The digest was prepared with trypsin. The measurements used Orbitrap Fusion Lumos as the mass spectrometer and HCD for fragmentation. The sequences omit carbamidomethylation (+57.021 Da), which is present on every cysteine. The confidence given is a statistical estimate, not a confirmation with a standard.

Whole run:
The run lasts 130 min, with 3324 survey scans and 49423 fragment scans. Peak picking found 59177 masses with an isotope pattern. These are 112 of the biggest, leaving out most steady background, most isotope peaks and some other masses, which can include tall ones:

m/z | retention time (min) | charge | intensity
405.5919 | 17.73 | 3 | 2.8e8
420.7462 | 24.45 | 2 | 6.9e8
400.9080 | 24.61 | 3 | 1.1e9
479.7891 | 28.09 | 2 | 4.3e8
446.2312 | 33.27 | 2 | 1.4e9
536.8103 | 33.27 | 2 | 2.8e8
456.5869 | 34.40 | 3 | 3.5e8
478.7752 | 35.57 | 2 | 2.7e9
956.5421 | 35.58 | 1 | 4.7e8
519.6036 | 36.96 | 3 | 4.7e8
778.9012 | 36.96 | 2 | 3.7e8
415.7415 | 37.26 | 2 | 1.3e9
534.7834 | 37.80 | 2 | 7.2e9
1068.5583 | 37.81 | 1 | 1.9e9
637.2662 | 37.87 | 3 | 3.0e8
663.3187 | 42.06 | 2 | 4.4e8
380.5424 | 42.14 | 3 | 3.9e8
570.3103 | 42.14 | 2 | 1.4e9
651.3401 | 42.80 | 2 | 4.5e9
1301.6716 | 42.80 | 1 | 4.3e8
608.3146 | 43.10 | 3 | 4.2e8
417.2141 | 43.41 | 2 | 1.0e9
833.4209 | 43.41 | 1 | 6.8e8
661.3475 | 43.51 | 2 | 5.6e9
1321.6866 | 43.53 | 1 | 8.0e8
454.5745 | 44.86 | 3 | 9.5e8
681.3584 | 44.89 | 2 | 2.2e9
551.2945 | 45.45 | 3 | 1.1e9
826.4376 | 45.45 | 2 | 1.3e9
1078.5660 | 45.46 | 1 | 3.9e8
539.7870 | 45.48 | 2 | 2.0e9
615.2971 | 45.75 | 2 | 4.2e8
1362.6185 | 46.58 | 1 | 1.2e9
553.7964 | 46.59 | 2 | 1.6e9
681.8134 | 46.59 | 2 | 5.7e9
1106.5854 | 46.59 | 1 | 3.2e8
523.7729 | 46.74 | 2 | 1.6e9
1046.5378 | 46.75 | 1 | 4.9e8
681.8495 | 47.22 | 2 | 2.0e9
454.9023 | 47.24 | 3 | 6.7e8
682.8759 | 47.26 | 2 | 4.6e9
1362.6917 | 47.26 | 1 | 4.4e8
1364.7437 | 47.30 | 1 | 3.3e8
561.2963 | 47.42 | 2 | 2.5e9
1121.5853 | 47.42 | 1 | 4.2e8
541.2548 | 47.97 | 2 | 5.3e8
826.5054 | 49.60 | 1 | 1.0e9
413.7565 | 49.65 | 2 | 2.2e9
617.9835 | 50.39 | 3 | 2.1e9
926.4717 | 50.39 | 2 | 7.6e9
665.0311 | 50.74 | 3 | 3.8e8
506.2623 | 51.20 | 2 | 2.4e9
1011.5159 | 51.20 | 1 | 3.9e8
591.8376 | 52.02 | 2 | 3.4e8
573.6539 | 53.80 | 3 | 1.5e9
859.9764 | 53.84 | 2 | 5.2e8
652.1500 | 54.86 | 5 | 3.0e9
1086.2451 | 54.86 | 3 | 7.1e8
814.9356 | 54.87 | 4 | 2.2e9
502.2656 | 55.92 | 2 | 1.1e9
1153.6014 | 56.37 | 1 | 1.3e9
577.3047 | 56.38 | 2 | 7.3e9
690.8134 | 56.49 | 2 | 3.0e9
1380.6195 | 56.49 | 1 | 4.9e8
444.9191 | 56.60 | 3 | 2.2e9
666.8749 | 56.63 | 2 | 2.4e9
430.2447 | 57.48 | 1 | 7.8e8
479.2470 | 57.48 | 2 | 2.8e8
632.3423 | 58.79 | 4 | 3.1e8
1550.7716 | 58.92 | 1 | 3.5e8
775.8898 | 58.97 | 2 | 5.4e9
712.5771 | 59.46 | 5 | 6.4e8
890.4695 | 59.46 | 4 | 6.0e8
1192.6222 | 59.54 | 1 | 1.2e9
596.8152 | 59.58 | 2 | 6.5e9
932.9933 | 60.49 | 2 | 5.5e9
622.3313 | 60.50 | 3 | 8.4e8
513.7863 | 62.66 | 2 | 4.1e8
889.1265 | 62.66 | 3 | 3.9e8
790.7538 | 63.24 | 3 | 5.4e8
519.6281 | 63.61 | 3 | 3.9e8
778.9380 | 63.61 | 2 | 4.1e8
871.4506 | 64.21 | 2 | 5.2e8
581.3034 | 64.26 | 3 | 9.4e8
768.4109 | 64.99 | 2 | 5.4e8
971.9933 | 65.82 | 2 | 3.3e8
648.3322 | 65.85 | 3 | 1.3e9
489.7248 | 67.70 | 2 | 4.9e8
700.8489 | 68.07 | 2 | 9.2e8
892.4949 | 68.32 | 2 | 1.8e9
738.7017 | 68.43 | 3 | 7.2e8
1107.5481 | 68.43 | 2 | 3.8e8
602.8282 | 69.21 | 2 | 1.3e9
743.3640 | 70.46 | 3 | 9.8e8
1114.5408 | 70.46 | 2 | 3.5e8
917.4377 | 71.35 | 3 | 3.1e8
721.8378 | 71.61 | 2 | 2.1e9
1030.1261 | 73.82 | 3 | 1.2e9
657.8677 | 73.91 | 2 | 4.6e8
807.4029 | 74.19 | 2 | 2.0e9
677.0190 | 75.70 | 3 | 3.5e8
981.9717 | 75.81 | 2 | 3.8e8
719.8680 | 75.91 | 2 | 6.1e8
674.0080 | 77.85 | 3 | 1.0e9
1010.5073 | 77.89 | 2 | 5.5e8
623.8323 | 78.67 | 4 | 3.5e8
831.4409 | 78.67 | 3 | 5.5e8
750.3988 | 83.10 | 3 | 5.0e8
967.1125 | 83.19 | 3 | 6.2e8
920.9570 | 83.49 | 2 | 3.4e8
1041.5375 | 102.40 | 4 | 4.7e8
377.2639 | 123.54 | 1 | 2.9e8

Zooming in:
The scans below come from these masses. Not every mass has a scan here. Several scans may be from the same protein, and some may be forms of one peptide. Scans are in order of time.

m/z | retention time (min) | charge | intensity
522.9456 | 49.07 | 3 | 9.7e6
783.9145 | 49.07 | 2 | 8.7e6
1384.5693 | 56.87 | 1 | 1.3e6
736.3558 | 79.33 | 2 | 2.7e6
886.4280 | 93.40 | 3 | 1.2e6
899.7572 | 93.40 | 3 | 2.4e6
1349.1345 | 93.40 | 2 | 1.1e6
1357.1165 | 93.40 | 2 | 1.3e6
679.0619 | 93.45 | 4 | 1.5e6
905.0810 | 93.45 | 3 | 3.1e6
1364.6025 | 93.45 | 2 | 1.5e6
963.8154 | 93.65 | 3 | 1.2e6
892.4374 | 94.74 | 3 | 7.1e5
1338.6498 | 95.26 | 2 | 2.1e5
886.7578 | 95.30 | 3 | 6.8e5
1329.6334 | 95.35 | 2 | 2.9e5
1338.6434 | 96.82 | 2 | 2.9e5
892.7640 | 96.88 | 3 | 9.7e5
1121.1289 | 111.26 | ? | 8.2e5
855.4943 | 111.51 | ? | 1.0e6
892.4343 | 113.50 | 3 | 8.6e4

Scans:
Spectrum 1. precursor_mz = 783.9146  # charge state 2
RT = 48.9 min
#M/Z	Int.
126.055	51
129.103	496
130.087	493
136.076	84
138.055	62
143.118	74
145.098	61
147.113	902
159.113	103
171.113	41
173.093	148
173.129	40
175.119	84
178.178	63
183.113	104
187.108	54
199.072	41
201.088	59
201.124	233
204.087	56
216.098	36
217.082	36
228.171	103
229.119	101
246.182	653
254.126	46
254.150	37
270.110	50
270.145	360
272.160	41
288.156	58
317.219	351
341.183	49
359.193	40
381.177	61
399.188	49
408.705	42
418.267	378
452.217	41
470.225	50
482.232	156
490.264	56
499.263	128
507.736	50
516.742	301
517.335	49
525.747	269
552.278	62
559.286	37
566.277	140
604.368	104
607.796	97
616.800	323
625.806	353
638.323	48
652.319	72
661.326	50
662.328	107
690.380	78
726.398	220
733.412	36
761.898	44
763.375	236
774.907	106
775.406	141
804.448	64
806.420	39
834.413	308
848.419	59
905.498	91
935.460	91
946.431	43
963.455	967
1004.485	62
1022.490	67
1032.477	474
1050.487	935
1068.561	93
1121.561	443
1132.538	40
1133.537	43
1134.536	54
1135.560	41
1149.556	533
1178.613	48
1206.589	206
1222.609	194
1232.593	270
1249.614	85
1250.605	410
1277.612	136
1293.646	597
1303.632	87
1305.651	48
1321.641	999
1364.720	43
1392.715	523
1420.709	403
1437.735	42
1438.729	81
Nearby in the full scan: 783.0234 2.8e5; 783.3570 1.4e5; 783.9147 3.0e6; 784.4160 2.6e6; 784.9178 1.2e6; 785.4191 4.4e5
Best candidate: DLNRYTAESVTAVK (prob. 99%)
Ions assigned:
* 1321.64 = b(12)
* 963.46 = b(8)
* 1050.49 = b(9)
* 147.11 = y(1)
* 246.18 = y(2)
* 1293.65 = a(12)
* 1149.56 = b(10)
* 1392.72 = a(13)
* 129.10 = y(1)-H2O
* 130.09 = y(1)-NH3
* 1032.48 = b(9)-H2O
* 1121.56 = a(10)
* 1250.61 = b(11)
* 1420.71 = b(13)
* 418.27 = y(4)
* 270.15 = internal SVT-H2O
* 625.81 = b(11) 2+
* 317.22 = y(3)
* 616.80 = b(11)-H2O 2+
* 834.41 = b(7)
* 516.74 = b(9)-H2O 2+
* 1232.59 = b(11)-H2O
* 525.75 = b(9) 2+
* 763.38 = b(6)
* 201.12 = a(2)
* 726.40 = y(13) 2+
* 1222.61 = a(11)
* 482.23 = b(8) 2+
* 173.09 = internal TA
* 775.41 = parent-H2O 2+ isotope
* 566.28 = b(10)-H2O 2+
* 499.26 = b(4)
* 662.33 = b(5)
* 774.91 = parent-H2O 2+
* 604.37 = y(6)
* 159.11 = internal SV-CO
* 228.17 = y(2)-H2O
* 229.12 = b(2)
* 1068.56 = y(10)
* 905.50 = y(9)
* 935.46 = a(8)
* 1303.63 = b(12)-H2O
* 136.08 = Imm-Y
* 143.12 = internal AV-CO
* 652.32 = b(12)-H2O 2+
* 1022.49 = a(9)
* 804.45 = y(8)
* 145.10 = internal TA-CO
* 201.09 = internal AE
* 288.16 = internal SVT
* 1134.54 = b(10)-NH3 2nd isotope
* 187.11 = internal SV
* 661.33 = b(12) 2+
* 517.34 = y(5)
* 1133.54 = b(10)-NH3 isotope
* 946.43 = b(8)-NH3
* 408.71 = b(7)-H2O 2+
* 171.11 = internal AV
* 272.16 = internal VTA
* 199.07 = internal ES-H2O
* 1132.54 = b(10)-NH3
* 359.19 = internal SVTA
* 806.42 = a(7)
* 254.15 = internal VTA-H2O
* 217.08 = internal ES
* 733.41 = y(7)

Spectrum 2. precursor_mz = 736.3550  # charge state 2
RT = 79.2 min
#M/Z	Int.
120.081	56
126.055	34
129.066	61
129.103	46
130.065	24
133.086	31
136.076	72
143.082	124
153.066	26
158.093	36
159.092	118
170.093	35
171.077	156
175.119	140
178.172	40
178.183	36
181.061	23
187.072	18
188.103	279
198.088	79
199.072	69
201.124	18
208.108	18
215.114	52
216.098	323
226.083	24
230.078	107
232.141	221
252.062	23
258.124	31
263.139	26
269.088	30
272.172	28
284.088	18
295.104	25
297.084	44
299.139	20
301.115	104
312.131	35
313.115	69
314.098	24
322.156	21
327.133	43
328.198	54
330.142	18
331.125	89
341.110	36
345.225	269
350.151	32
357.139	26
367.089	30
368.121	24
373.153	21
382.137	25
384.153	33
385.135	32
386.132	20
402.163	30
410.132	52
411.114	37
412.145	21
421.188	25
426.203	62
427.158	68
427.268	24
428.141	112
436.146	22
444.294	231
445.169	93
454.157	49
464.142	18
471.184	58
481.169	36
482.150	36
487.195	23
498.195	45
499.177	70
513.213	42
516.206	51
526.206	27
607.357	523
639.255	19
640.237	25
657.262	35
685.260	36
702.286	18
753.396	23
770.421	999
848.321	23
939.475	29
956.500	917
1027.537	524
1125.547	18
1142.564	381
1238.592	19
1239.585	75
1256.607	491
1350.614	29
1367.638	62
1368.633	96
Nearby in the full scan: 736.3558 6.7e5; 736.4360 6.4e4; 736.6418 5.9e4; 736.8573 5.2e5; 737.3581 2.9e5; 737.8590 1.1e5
Best candidate: NTNDAWYYVLGR (prob. 99%)
Ions assigned:
* 770.42 = y(6)
* 956.50 = y(7)
* 1027.54 = y(8)
* 607.36 = y(5)
* 1256.61 = y(10)
* 1142.56 = y(9)
* 216.10 = b(2)
* 188.10 = a(2)
* 345.23 = y(3)
* 444.29 = y(4)
* 232.14 = y(2)
* 175.12 = y(1)
* 159.09 = Imm-W
* 428.14 = b(4)-NH3
* 230.08 = internal ND
* 301.12 = internal NDA
* 445.17 = b(4)
* 331.13 = internal TND
* 198.09 = b(2)-H2O
* 1239.59 = y(10)-NH3
* 136.08 = Imm-Y
* 499.18 = b(5)-NH3
* 199.07 = b(2)-NH3
* 313.12 = b(3)-NH3
* 427.16 = b(4)-H2O
* 426.20 = internal YYV
* 328.20 = y(3)-NH3
* 215.11 = y(2)-NH3
* 516.21 = b(5)
* 498.20 = b(5)-H2O
* 327.13 = internal YY
* 513.21 = internal WYY
* 685.26 = b(6)-NH3
* 158.09 = y(1)-NH3
* 312.13 = b(3)-H2O
* 350.15 = internal WY
* 258.12 = internal AW
* 402.16 = internal TNDA
* 939.48 = y(7)-NH3
* 263.14 = internal YV
* 421.19 = internal AWY
* 427.27 = y(4)-NH3
* 487.20 = internal NDAW
* 753.40 = y(6)-NH3
* 848.32 = b(7)-NH3
* 373.15 = internal DAW
* 322.16 = internal WY-CO
* 299.14 = internal YY-CO
* 1238.59 = y(10)-H2O
* 187.07 = internal DA
* 1125.55 = y(9)-NH3
* 330.14 = b(3)
* 702.29 = b(6)

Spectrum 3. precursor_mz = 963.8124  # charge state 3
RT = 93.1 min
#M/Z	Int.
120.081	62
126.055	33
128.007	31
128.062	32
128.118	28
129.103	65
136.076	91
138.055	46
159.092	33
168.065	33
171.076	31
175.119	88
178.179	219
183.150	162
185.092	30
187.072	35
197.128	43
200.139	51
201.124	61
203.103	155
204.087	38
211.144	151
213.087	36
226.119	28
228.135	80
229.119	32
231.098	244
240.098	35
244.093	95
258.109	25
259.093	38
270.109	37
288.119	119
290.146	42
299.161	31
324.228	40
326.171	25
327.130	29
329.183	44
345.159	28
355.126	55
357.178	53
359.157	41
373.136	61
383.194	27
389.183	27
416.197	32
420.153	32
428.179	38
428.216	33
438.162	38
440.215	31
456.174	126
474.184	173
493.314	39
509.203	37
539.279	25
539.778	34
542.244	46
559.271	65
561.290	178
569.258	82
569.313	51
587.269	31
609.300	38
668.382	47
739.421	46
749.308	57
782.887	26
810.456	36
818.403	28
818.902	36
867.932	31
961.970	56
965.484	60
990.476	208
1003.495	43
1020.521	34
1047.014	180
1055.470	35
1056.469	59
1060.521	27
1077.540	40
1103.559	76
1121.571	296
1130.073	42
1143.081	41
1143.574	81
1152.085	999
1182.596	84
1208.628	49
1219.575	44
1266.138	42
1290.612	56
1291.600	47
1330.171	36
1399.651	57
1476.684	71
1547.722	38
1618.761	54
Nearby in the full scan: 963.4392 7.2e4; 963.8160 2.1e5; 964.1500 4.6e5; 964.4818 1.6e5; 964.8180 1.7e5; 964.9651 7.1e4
Best candidate: TEGADIPIIGGMVAAWADTPSARYSPSR (prob. 99%)
Ions assigned:
* 1152.09 = y(22) 2+
* 1121.57 = y(10)
* 231.10 = b(2)
* 990.48 = y(19) 2+
* 1047.01 = y(20) 2+
* 561.29 = y(10) 2+
* 474.18 = b(5)
* 183.15 = internal IP-CO
* 203.10 = a(2)
* 211.14 = internal IP
* 456.17 = b(5)-H2O
* 288.12 = b(3)
* 244.09 = internal GAD
* 136.08 = Imm-Y
* 175.12 = y(1)
* 569.26 = b(6)-H2O
* 1143.57 = y(22)-NH3 2+
* 228.14 = internal IGG
* 1103.56 = y(21) 2+
* 1476.68 = y(13)-NH3
* 559.27 = a(6)
* 201.12 = internal DI-CO
* 373.14 = internal EGAD
* 1290.61 = y(12)-NH3
* 961.97 = y(18) 2+
* 1618.76 = y(15)-NH3
* 357.18 = internal GADI
* 569.31 = internal PIIGGM
* 1208.63 = y(23) 2+
* 1219.58 = y(11)-NH3
* 1003.50 = y(9)-NH3
* 1143.08 = y(22)-H2O 2+
* 359.16 = b(4)
* 324.23 = internal IPI
* 1547.72 = y(14)-NH3
* 609.30 = y(5)
* 270.11 = b(3)-H2O
* 1330.17 = y(26) 2+
* 213.09 = b(2)-H2O
* 818.90 = y(15) 2+ isotope
* 240.10 = internal EGA-H2O
* 187.07 = internal EG
* 1020.52 = y(9)
* 159.09 = Imm-W
* 229.12 = internal DI
* 587.27 = b(6)
* 867.93 = y(16) 2+
* 185.09 = internal PS
* 345.16 = internal GGMV
* 818.40 = y(15) 2+
* 782.89 = y(14) 2+
* 258.11 = internal EGA
* 326.17 = internal DIP

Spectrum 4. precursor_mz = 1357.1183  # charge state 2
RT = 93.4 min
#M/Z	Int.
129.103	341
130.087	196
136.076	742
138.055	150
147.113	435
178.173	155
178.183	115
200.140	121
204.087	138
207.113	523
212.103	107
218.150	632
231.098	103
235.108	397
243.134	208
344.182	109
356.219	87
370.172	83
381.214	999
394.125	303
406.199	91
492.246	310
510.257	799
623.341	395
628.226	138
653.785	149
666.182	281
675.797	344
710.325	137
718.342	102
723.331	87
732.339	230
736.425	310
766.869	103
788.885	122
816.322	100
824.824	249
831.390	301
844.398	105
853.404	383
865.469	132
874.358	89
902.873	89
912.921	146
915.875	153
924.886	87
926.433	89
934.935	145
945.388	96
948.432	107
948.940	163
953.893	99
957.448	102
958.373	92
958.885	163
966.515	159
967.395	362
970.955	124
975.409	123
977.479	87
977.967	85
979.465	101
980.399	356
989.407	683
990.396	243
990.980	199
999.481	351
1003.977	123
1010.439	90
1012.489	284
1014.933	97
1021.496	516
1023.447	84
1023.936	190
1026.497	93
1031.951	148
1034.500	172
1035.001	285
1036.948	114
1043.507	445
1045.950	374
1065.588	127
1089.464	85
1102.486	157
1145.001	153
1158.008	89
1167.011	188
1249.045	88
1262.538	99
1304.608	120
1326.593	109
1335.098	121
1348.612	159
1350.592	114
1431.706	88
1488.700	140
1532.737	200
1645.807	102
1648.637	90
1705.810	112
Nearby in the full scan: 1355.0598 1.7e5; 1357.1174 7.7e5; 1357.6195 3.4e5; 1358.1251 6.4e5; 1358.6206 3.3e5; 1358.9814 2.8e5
Best candidate: AYYDDPNGTALTQAEVTELIEYAK plus a calcium ion in place of two protons (+37.947 Da), site not determined (prob. 90%)
Ions assigned:
* 381.21 = y(3)
* 510.26 = y(4)
* 136.08 = Imm-Y
* 218.15 = y(2)
* 207.11 = a(2)
* 1043.51 = y(19) 2+
* 147.11 = y(1)
* 235.11 = b(2)
* 623.34 = y(5)
* 129.10 = y(1)-H2O
* 736.43 = y(6)
* 492.25 = y(4)-H2O
* 394.13 = internal YDD
* 1035.00 = y(19)-NH3 2+
* 130.09 = y(1)-NH3
* 1034.50 = y(19)-H2O 2+
* 1348.61 = parent-NH3 2+
* 966.52 = y(8)
* 628.23 = b(5)
* 865.47 = y(7)
* 1065.59 = y(9)
* 200.14 = y(2)-H2O
* 344.18 = internal TEL
* 766.87 = y(13) 2+
* 1645.81 = y(14)
* 406.20 = internal IEY
* 1648.64 = b(15)
* 356.22 = internal ELI
* 370.17 = a(3)

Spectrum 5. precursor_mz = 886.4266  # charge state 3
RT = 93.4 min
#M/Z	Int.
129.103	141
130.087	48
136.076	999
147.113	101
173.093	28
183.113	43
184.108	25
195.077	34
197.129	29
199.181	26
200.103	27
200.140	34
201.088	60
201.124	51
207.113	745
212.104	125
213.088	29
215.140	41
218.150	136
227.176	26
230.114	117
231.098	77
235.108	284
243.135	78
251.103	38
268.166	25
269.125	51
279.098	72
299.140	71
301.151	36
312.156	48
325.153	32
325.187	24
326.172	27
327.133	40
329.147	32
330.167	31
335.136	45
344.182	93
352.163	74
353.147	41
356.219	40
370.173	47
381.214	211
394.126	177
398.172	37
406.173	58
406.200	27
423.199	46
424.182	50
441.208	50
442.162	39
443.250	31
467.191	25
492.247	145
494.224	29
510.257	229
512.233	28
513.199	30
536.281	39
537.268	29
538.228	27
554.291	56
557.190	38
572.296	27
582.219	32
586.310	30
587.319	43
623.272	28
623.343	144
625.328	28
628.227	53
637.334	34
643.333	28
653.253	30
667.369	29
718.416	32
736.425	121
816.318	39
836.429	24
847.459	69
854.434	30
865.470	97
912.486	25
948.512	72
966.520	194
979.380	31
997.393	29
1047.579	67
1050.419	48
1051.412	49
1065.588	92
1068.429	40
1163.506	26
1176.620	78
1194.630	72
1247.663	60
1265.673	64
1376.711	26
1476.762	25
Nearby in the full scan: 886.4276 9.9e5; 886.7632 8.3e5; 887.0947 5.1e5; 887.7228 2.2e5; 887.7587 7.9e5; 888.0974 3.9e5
Best candidate: no confident match

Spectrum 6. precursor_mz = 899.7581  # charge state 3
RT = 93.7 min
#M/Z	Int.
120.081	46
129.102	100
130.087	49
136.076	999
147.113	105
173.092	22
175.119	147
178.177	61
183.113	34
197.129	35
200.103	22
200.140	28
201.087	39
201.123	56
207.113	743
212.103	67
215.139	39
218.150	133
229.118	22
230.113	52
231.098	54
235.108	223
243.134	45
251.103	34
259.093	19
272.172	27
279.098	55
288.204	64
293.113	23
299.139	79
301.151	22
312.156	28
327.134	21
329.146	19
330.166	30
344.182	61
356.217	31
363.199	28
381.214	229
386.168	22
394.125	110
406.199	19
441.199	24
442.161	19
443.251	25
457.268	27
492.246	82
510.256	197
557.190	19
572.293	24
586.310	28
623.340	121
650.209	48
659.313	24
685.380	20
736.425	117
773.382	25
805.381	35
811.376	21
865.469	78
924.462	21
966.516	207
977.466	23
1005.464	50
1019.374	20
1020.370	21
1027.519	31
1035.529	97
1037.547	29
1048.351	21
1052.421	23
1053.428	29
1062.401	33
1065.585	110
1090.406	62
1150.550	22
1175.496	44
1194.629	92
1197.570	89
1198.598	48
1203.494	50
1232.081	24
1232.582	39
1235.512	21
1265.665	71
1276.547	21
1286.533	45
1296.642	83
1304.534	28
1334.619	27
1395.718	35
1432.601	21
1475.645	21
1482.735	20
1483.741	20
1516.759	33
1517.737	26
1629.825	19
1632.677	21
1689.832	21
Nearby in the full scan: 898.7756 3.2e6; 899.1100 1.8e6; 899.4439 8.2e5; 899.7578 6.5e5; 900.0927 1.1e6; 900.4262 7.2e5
Compared with scan 4, the neutral mass is about 15.97 Da lighter. The peaks in common include scan 4's y(2), y(3), y(4), y(5), y(6), y(7), y(8) and y(9). Moved by the same mass: that scan's b(15) to 1632.68.
Best candidate: AYYDDPNGTALTQAEVTELIEYAK + a sodium ion in place of a proton (+21.982 Da) (site open) (prob. 90%)
Ions assigned:
* 136.08 = Imm-Y
* 207.11 = a(2)
* 381.21 = y(3)
* 235.11 = b(2)
* 966.52 = y(8)
* 510.26 = y(4)
* 218.15 = y(2)
* 623.34 = y(5)
* 736.43 = y(6)
* 1065.59 = y(9)
* 147.11 = y(1)
* 129.10 = y(1)-H2O
* 1194.63 = y(10)
* 492.25 = y(4)-H2O
* 299.14 = internal YY-CO
* 865.47 = y(7)
* 1265.67 = y(11)
* 212.10 = internal PN
* 1090.41 = b(10)
* 344.18 = internal TEL
* 201.12 = y(2)-NH3
* 279.10 = internal YD
* 231.10 = internal TE
* 230.11 = internal TQ
* 1203.49 = b(11)
* 130.09 = y(1)-NH3
* 650.21 = b(5)
* 243.13 = internal EL
* 1286.53 = b(12)-H2O
* 1175.50 = a(11)
* 1232.58 = y(22) 2+ isotope
* 201.09 = internal AE
* 215.14 = internal LT
* 197.13 = internal LT-H2O
* 251.10 = internal YD-CO
* 356.22 = internal ELI
* 330.17 = internal EVT
* 1304.53 = b(12)
* 200.14 = y(2)-H2O
* 312.16 = internal EVT-H2O
* 457.27 = internal TELI
* 443.25 = internal VTEL
* 1232.08 = y(22) 2+
* 293.11 = internal EY
* 173.09 = internal TA
* 1150.55 = y(21) 2+
* 301.15 = internal TQA
* 229.12 = internal EV
* 200.10 = internal QA
* 327.13 = internal YY
* 1020.37 = b(9) isotope
* 1432.60 = b(13)
* 1632.68 = b(15)
* 1276.55 = a(12)
* 1019.37 = b(9)
* 406.20 = internal IEY
* 442.16 = internal YYD
* 329.15 = internal QAE

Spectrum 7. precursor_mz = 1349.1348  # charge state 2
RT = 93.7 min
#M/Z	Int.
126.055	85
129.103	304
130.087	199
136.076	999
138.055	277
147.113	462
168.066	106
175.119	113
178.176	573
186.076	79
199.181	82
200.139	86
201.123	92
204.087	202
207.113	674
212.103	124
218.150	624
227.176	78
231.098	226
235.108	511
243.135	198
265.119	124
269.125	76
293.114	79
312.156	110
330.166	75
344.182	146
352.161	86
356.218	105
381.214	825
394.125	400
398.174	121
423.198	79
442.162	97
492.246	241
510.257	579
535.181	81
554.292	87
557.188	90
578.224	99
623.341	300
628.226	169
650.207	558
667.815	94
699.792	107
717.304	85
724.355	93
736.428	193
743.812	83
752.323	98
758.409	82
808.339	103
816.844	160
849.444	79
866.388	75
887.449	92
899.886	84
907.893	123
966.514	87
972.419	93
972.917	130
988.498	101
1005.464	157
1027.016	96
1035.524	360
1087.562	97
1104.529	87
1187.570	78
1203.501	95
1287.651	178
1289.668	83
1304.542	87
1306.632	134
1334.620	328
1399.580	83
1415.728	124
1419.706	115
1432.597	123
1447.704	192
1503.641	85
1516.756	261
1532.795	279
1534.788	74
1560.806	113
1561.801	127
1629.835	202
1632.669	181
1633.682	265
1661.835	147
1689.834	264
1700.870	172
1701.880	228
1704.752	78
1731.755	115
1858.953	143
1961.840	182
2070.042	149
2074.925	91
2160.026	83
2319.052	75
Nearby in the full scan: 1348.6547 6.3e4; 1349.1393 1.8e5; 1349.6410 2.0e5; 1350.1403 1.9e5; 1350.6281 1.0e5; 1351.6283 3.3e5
Best candidate: unknown

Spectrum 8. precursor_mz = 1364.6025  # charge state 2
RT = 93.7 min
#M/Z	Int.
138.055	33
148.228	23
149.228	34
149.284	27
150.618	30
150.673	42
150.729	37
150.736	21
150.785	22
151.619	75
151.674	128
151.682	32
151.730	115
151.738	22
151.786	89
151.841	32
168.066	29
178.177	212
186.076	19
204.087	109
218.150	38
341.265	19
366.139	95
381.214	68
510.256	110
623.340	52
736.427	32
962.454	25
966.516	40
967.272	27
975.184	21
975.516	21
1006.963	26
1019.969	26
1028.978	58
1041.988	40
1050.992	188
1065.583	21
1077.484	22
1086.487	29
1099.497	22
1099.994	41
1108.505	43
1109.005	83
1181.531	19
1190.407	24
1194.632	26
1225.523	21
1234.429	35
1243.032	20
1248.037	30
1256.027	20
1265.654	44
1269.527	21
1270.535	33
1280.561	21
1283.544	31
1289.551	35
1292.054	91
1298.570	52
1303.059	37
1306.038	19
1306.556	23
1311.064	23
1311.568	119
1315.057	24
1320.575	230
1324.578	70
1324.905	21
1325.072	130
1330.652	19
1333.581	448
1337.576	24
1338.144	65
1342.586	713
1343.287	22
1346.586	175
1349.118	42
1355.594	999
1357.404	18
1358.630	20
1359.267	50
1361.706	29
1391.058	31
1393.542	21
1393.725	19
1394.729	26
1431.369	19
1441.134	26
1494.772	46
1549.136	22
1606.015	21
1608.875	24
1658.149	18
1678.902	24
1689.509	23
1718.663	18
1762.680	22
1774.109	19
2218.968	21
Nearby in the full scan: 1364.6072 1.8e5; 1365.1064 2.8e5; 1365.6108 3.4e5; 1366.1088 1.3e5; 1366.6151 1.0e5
Best candidate: no peptide assigned

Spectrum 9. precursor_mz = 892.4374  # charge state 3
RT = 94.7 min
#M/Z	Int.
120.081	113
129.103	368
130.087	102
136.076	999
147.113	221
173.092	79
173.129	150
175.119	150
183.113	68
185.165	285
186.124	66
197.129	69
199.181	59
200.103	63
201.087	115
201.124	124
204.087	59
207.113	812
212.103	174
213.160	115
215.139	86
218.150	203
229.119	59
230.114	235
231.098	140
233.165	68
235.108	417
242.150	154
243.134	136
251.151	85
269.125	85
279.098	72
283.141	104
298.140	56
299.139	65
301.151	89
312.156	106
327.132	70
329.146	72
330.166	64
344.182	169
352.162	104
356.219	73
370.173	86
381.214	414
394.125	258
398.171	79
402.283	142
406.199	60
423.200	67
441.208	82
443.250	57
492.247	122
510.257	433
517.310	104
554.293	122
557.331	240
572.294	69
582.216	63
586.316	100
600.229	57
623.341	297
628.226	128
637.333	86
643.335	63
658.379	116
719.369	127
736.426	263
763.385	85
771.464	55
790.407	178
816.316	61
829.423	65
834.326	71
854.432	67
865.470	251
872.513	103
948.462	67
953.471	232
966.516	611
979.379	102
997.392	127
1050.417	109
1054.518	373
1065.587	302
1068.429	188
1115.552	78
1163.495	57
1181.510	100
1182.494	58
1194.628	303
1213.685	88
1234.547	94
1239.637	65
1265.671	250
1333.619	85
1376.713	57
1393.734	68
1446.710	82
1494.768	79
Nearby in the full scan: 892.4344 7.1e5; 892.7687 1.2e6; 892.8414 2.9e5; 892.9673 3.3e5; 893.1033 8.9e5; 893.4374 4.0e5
Relative to scan 6, the neutral mass is about 21.96 Da lighter. Shared peaks include scan 6's y(4), y(5), y(6), y(7), y(8), y(9), y(10) and y(11). Moved by the same mass: that scan's b(9) to 997.39, b(10) to 1068.43, b(11) to 1181.51.
Best candidate: AYYDDPNGTALTQAEVTELIEYAK (prob. 99%)
Ions assigned:
* 136.08 = Imm-Y
* 207.11 = a(2)
* 966.52 = y(8)
* 510.26 = y(4)
* 235.11 = b(2)
* 381.21 = y(3)
* 129.10 = y(1)-H2O
* 1194.63 = y(10)
* 1065.59 = y(9)
* 623.34 = y(5)
* 736.43 = y(6)
* 394.13 = internal YDD
* 865.47 = y(7)
* 1265.67 = y(11)
* 230.11 = internal TQ
* 147.11 = y(1)
* 218.15 = y(2)
* 1068.43 = b(10)
* 212.10 = internal PN
* 344.18 = internal TEL
* 231.10 = internal TE
* 243.13 = internal EL
* 628.23 = b(5)
* 997.39 = b(9)
* 201.12 = y(2)-NH3
* 492.25 = y(4)-H2O
* 554.29 = internal PNGTAL
* 201.09 = internal AE
* 1050.42 = b(10)-H2O
* 312.16 = internal EVT-H2O
* 283.14 = internal TQA-H2O
* 979.38 = b(9)-H2O
* 130.09 = y(1)-NH3
* 1181.51 = b(11)
* 301.15 = internal TQA
* 370.17 = a(3)
* 215.14 = internal LT
* 269.13 = internal PNG
* 441.21 = internal PNGTA
* 1494.77 = y(13)
* 173.09 = internal TA
* 398.17 = b(3)
* 356.22 = internal ELI
* 329.15 = internal QAE
* 279.10 = internal YD
* 327.13 = internal YY
* 197.13 = internal LT-H2O
* 1393.73 = y(12)
* 299.14 = internal YY-CO
* 330.17 = internal EVT
* 200.10 = internal QA
* 406.20 = internal IEY
* 229.12 = internal EV
* 600.23 = a(5)
* 1163.50 = b(11)-H2O
* 443.25 = internal VTEL

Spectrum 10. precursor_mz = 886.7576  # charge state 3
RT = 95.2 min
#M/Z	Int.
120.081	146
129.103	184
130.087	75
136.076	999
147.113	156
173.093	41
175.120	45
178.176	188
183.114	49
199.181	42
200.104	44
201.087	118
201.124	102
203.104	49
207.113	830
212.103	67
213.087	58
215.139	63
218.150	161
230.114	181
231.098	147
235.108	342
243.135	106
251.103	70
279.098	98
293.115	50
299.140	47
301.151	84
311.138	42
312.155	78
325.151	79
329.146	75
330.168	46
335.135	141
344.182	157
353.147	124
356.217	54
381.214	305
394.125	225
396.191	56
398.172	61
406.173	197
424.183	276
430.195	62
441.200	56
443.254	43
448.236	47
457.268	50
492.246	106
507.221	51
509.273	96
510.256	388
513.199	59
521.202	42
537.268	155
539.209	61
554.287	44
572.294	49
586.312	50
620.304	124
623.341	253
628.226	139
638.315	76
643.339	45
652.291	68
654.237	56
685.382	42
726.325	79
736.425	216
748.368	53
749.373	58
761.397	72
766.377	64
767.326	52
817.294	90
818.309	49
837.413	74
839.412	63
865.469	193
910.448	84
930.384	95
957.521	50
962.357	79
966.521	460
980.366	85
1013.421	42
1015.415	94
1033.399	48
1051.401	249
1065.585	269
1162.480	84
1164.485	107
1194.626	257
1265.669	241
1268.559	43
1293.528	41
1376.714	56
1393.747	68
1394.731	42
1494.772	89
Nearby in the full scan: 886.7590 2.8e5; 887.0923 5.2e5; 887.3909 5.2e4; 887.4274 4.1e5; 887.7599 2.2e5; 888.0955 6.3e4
Against scan 9, the neutral mass is about 17.04 Da lighter. The peaks in common include scan 9's y(5), y(6), y(7), y(8), y(9), y(10), y(11) and y(13). Shifted by that mass: scan 9's b(9) to 980.37, b(10) to 1051.40, b(11) to 1164.49.
Best candidate: AYYDDPN(-nh3)GTALTQAEVTELIEYAK (prob. 70%)
Ions assigned:
* 136.08 = Imm-Y
* 207.11 = a(2)
* 966.52 = y(8)
* 510.26 = y(4)
* 235.11 = b(2)
* 381.21 = y(3)
* 424.18 = internal PN(-nh3)GTA
* 1065.59 = y(9)
* 1194.63 = y(10)
* 623.34 = y(5)
* 1051.40 = b(10)
* 1265.67 = y(11)
* 394.13 = internal YDD
* 736.43 = y(6)
* 865.47 = y(7)
* 129.10 = y(1)-H2O
* 230.11 = internal TQ
* 218.15 = y(2)
* 344.18 = internal TEL
* 147.11 = y(1)
* 537.27 = internal PN(-nh3)GTAL
* 231.10 = internal TE
* 628.23 = b(5)
* 353.15 = internal PN(-nh3)GT
* 201.09 = internal AE
* 1164.49 = b(11)
* 492.25 = y(4)-H2O
* 243.14 = internal EL
* 201.12 = y(2)-NH3
* 279.10 = internal YD
* 1494.77 = y(13)
* 980.37 = b(9)
* 301.15 = internal TQA
* 962.36 = b(9)-H2O
* 312.16 = internal EVT-H2O
* 130.09 = y(1)-NH3
* 329.15 = internal QAE
* 251.10 = internal YD-CO
* 212.10 = internal TQ-H2O
* 215.14 = internal LT
* 430.20 = internal TQAE
* 398.17 = b(3)
* 513.20 = b(4)
* 213.09 = internal DP
* 356.22 = internal ELI
* 293.12 = internal EY
* 457.27 = internal TELI
* 203.10 = internal TE-CO
* 1033.40 = b(10)-H2O
* 330.17 = internal EVT
* 200.10 = internal QA
* 443.25 = internal VTEL
* 311.14 = internal QAE-H2O
* 173.09 = internal TA

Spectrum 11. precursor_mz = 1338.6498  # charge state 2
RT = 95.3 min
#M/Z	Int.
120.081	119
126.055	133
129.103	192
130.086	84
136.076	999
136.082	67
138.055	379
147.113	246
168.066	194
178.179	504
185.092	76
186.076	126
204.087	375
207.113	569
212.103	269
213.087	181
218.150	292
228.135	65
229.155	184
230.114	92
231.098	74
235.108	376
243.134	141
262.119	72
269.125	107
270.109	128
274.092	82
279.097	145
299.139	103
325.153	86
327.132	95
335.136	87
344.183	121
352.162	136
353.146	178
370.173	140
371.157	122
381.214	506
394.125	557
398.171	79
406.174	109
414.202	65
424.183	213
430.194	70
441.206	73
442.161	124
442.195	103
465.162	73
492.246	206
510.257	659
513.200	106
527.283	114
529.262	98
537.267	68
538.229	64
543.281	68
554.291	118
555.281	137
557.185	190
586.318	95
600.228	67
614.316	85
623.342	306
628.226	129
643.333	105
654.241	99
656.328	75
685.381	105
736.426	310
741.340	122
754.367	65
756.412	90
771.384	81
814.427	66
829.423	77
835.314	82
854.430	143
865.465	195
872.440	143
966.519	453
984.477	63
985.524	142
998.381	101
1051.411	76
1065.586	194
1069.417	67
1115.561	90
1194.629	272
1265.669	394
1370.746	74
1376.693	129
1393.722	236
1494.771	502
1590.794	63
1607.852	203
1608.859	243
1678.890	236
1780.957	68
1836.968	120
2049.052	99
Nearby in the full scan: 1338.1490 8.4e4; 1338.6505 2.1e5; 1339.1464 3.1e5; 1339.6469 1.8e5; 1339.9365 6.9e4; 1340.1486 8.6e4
Compared with scan 9, the neutral mass is about 0.99 Da heavier. Shared peaks include scan 9's y(6), y(7), y(8), y(9), y(10), y(11), y(12) and y(13). Moved by the same mass: that scan's b(9) to 998.38, b(10) to 1069.42.
Best candidate: AYYDDPN(deam)GTALTQAEVTELIEYAK (prob. 85%)
Ions assigned:
* 136.08 = Imm-Y
* 510.26 = y(4)
* 207.11 = a(2)
* 394.13 = internal YDD
* 381.21 = y(3)
* 1494.77 = y(13)
* 966.52 = y(8)
* 1265.67 = y(11)
* 235.11 = b(2)
* 736.43 = y(6)
* 623.34 = y(5)
* 218.15 = y(2)
* 1194.63 = y(10)
* 212.10 = internal TQ-H2O
* 147.11 = y(1)
* 1608.86 = y(14) isotope
* 1678.89 = y(15)
* 1393.72 = y(12)
* 492.25 = y(4)-H2O
* 1607.85 = y(14)
* 865.47 = y(7)
* 1065.59 = y(9)
* 129.10 = y(1)-H2O
* 557.19 = internal YYDD
* 213.09 = internal DP
* 279.10 = internal YD
* 243.13 = internal EL
* 370.17 = a(3)
* 555.28 = internal PN(deam)GTAL
* 628.23 = b(5)
* 1376.69 = y(12)-NH3
* 270.11 = internal PN(deam)G
* 442.16 = internal YYD
* 371.16 = internal PN(deam)GT
* 344.18 = internal TEL
* 1836.97 = y(17)
* 513.20 = b(4)
* 442.20 = internal PN(deam)GTA
* 299.14 = internal YY-CO
* 998.38 = b(9)
* 2049.05 = y(19)
* 327.13 = internal YY
* 230.11 = internal TQ
* 130.09 = y(1)-NH3
* 398.17 = b(3)
* 185.09 = internal DP-CO
* 1051.41 = b(10)-H2O
* 231.10 = internal TE
* 430.19 = internal TQAE
* 600.23 = a(5)
* 1069.42 = b(10)

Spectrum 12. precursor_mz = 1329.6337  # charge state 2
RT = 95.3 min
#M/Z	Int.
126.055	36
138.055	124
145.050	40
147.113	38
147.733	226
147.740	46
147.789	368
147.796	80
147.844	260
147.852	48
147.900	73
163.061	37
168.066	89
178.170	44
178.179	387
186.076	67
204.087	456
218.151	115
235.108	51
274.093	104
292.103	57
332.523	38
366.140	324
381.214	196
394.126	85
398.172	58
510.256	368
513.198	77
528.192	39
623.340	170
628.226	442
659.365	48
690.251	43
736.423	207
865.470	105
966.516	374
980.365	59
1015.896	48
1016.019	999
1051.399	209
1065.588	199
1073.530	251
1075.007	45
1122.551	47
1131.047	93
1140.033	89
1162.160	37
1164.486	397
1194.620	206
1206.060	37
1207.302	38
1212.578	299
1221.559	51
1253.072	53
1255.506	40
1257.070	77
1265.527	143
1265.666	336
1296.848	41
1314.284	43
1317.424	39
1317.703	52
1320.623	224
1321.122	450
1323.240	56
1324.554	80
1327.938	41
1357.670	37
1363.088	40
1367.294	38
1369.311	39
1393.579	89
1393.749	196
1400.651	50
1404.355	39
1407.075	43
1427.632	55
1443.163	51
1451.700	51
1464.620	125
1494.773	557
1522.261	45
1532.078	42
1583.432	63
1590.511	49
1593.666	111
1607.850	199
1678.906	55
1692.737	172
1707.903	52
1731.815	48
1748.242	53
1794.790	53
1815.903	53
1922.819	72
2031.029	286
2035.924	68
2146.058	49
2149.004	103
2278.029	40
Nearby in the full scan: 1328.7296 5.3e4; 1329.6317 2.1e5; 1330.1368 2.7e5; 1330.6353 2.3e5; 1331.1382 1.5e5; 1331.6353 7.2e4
Compared with scan 9, the neutral mass is about 17.04 Da lighter. Recurring here: that scan's y(5), y(6), y(7), y(8), y(9), y(10), y(11) and y(13). Shifted by that mass: scan 9's b(9) to 980.37, b(10) to 1051.40, b(11) to 1164.49.
Best candidate: AYYDDPN(-nh3)GTALTQAEVTELIEYAK (prob. 70%)
Ions assigned:
* 1016.02 = y(19) 2+
* 1494.77 = y(13)
* 1321.12 = parent-NH3 2+
* 628.23 = b(5)
* 1164.49 = b(11)
* 966.52 = y(8)
* 510.26 = y(4)
* 1265.67 = y(11)
* 1212.58 = y(22) 2+
* 2031.03 = y(19)
* 1073.53 = y(20) 2+
* 1320.62 = parent-H2O 2+
* 1051.40 = b(10)
* 736.42 = y(6)
* 1194.62 = y(10)
* 1607.85 = y(14)
* 1065.59 = y(9)
* 381.21 = y(3)
* 1692.74 = b(16)
* 623.34 = y(5)
* 1265.53 = b(12)
* 1464.62 = b(14)
* 218.15 = y(2)
* 1593.67 = b(15)
* 865.47 = y(7)
* 2149.00 = b(20)
* 1131.05 = y(21) 2+
* 1393.58 = b(13)
* 394.13 = internal YDD
* 513.20 = b(4)
* 1922.82 = b(18)
* 2035.92 = b(19)
* 980.37 = b(9)
* 398.17 = b(3)
* 1678.91 = y(15)
* 235.11 = b(2)
* 2146.06 = y(20)
* 2278.03 = b(21)
* 147.11 = y(1)

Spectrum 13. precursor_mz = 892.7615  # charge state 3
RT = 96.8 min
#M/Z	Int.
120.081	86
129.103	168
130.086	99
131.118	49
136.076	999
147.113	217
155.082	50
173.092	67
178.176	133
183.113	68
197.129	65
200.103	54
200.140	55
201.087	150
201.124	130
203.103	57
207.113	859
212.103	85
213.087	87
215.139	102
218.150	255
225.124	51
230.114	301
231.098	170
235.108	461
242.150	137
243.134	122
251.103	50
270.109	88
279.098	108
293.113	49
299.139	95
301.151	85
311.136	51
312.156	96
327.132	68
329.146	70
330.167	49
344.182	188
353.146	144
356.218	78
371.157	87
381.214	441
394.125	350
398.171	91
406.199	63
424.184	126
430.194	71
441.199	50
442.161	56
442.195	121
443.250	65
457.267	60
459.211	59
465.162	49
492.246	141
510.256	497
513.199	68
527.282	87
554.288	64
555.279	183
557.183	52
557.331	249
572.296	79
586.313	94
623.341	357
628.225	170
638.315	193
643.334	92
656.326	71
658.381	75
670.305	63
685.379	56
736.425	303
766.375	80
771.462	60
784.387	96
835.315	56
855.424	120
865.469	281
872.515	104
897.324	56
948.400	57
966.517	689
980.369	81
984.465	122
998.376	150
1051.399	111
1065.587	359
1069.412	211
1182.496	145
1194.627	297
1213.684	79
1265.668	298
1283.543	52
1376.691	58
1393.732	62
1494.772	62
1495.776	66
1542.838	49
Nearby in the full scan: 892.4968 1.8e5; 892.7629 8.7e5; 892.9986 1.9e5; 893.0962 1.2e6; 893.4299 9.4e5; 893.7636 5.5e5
The same neutral mass as scan 11, in a different charge state, but 2 min later. Recurring here: scan 11's y(6), y(7), y(8), y(9), y(10), y(11), y(12) and y(13).
Best candidate: AYYDDPN(deam)GTALTQAEVTELIEYAK (prob. 95%)
Ions assigned:
* 136.08 = Imm-Y
* 207.11 = a(2)
* 966.52 = y(8)
* 510.26 = y(4)
* 235.11 = b(2)
* 381.21 = y(3)
* 1065.59 = y(9)
* 623.34 = y(5)
* 394.13 = internal YDD
* 736.43 = y(6)
* 230.11 = internal TQ
* 1265.67 = y(11)
* 1194.63 = y(10)
* 865.47 = y(7)
* 218.15 = y(2)
* 147.11 = y(1)
* 1069.41 = b(10)
* 344.18 = internal TEL
* 555.28 = internal PN(deam)GTAL
* 231.10 = internal TE
* 628.23 = b(5)
* 129.10 = y(1)-H2O
* 201.09 = internal AE
* 998.38 = b(9)
* 1182.50 = b(11)
* 492.25 = y(4)-H2O
* 201.12 = y(2)-NH3
* 243.13 = internal EL
* 442.20 = internal PN(deam)GTA
* 1051.40 = b(10)-H2O
* 279.10 = internal YD
* 215.14 = internal LT
* 130.09 = y(1)-NH3
* 312.16 = internal EVT-H2O
* 299.14 = internal YY-CO
* 398.17 = b(3)
* 270.11 = internal PN(deam)G
* 213.09 = internal DP
* 371.16 = internal PN(deam)GT
* 301.15 = internal TQA
* 212.10 = internal TQ-H2O
* 980.37 = b(9)-H2O
* 356.22 = internal ELI
* 430.19 = internal TQAE
* 329.15 = internal QAE
* 327.13 = internal YY
* 513.20 = b(4)
* 173.09 = internal TA
* 1495.78 = y(13) isotope
* 443.25 = internal VTEL
* 197.13 = internal LT-H2O
* 406.20 = internal IEY
* 1494.77 = y(13)
* 1393.73 = y(12)
* 457.27 = internal TELI
* 459.21 = internal EVTE
* 1376.69 = y(12)-NH3
* 203.10 = internal TE-CO
* 442.16 = internal YYD
* 897.32 = b(8)
* 200.14 = y(2)-H2O
* 200.10 = internal QA
* 1283.54 = b(12)
* 225.12 = internal EL-H2O
* 311.14 = internal QAE-H2O
* 251.10 = internal YD-CO
* 155.08 = internal TA-H2O
* 293.11 = internal EY
* 330.17 = internal EVT

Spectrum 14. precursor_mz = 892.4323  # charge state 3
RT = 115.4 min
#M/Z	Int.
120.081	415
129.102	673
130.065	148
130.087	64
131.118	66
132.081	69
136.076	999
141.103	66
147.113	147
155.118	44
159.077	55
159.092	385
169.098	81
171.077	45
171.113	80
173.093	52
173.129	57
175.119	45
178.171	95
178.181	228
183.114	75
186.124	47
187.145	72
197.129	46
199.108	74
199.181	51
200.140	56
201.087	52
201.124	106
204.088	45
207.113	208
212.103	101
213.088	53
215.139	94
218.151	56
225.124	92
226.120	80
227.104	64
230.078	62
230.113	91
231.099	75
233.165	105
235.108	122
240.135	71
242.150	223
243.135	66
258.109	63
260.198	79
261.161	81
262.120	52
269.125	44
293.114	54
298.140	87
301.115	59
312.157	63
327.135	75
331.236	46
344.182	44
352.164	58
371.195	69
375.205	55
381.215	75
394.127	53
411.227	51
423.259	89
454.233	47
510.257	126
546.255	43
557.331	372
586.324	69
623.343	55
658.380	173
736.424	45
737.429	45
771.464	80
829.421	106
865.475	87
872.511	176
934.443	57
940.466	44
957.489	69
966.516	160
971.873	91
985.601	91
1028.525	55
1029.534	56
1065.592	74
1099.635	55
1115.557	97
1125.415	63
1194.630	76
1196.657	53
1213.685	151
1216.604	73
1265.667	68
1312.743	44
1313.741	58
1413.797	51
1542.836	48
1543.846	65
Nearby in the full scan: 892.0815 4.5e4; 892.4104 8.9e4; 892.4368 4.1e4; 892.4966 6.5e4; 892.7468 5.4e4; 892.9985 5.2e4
The same precursor as scan 9, but 21 min later. Recurring here: scan 9's y(4), y(5), y(6), y(7), y(8), y(9), y(10) and y(11).
Best candidate: AYYDDPNGTALTQAEVTELIEYAK (prob. 99%)
Ions assigned:
* 136.08 = Imm-Y
* 129.10 = y(1)-H2O
* 207.11 = a(2)
* 966.52 = y(8)
* 147.11 = y(1)
* 510.26 = y(4)
* 235.11 = b(2)
* 201.12 = y(2)-NH3
* 212.10 = internal GTA-H2O
* 230.11 = internal GTA
* 865.48 = y(7)
* 1194.63 = y(10)
* 381.22 = y(3)
* 1065.59 = y(9)
* 1265.67 = y(11)
* 130.09 = y(1)-NH3
* 200.14 = y(2)-H2O
* 218.15 = y(2)
* 623.34 = y(5)
* 394.13 = internal YDD
* 736.42 = y(6)
* 269.13 = internal PNG
* 344.18 = internal TEL
Likely also present: IFNFGTDEYANDATSAQGWYYLK, charge 3, m/z 892.08; its peaks: y(2) 260.20, b(2) 261.16, b(3) 375.21, y(3) 423.26, y(4) 586.32, y(7) 957.49, y(8) 1028.53, y(9) 1115.56, y(10) 1216.60

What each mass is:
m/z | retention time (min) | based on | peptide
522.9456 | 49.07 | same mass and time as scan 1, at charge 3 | DLNRYTAESVTAVK
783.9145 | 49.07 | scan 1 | DLNRYTAESVTAVK
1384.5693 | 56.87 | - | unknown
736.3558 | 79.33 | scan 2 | NTNDAWYYVLGR
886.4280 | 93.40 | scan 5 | unknown
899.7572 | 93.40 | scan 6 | AYYDDPNGTALTQAEVTELIEYAK with a sodium ion in place of a proton (+21.982 Da); the site is not settled
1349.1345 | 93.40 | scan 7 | unknown
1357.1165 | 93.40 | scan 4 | AYYDDPNGTALTQAEVTELIEYAK + a calcium ion in place of two protons (+37.947 Da) (site open)
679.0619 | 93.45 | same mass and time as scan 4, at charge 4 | AYYDDPNGTALTQAEVTELIEYAK and a calcium ion in place of two protons (+37.947 Da), position not fixed by the fragments
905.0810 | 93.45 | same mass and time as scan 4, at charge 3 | AYYDDPNGTALTQAEVTELIEYAK and a calcium ion in place of two protons (+37.947 Da), position not fixed by the fragments
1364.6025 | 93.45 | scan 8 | unknown
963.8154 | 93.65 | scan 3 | TEGADIPIIGGMVAAWADTPSARYSPSR
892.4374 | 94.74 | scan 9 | AYYDDPNGTALTQAEVTELIEYAK
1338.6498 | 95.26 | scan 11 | AYYDDPN(deam)GTALTQAEVTELIEYAK
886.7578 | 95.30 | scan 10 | AYYDDPN(-nh3)GTALTQAEVTELIEYAK (uncertain)
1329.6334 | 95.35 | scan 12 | AYYDDPN(-nh3)GTALTQAEVTELIEYAK (uncertain)
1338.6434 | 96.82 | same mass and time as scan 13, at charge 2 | AYYDDPN(deam)GTALTQAEVTELIEYAK
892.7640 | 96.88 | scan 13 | AYYDDPN(deam)GTALTQAEVTELIEYAK
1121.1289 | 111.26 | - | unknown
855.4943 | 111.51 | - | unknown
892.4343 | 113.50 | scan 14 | AYYDDPNGTALTQAEVTELIEYAK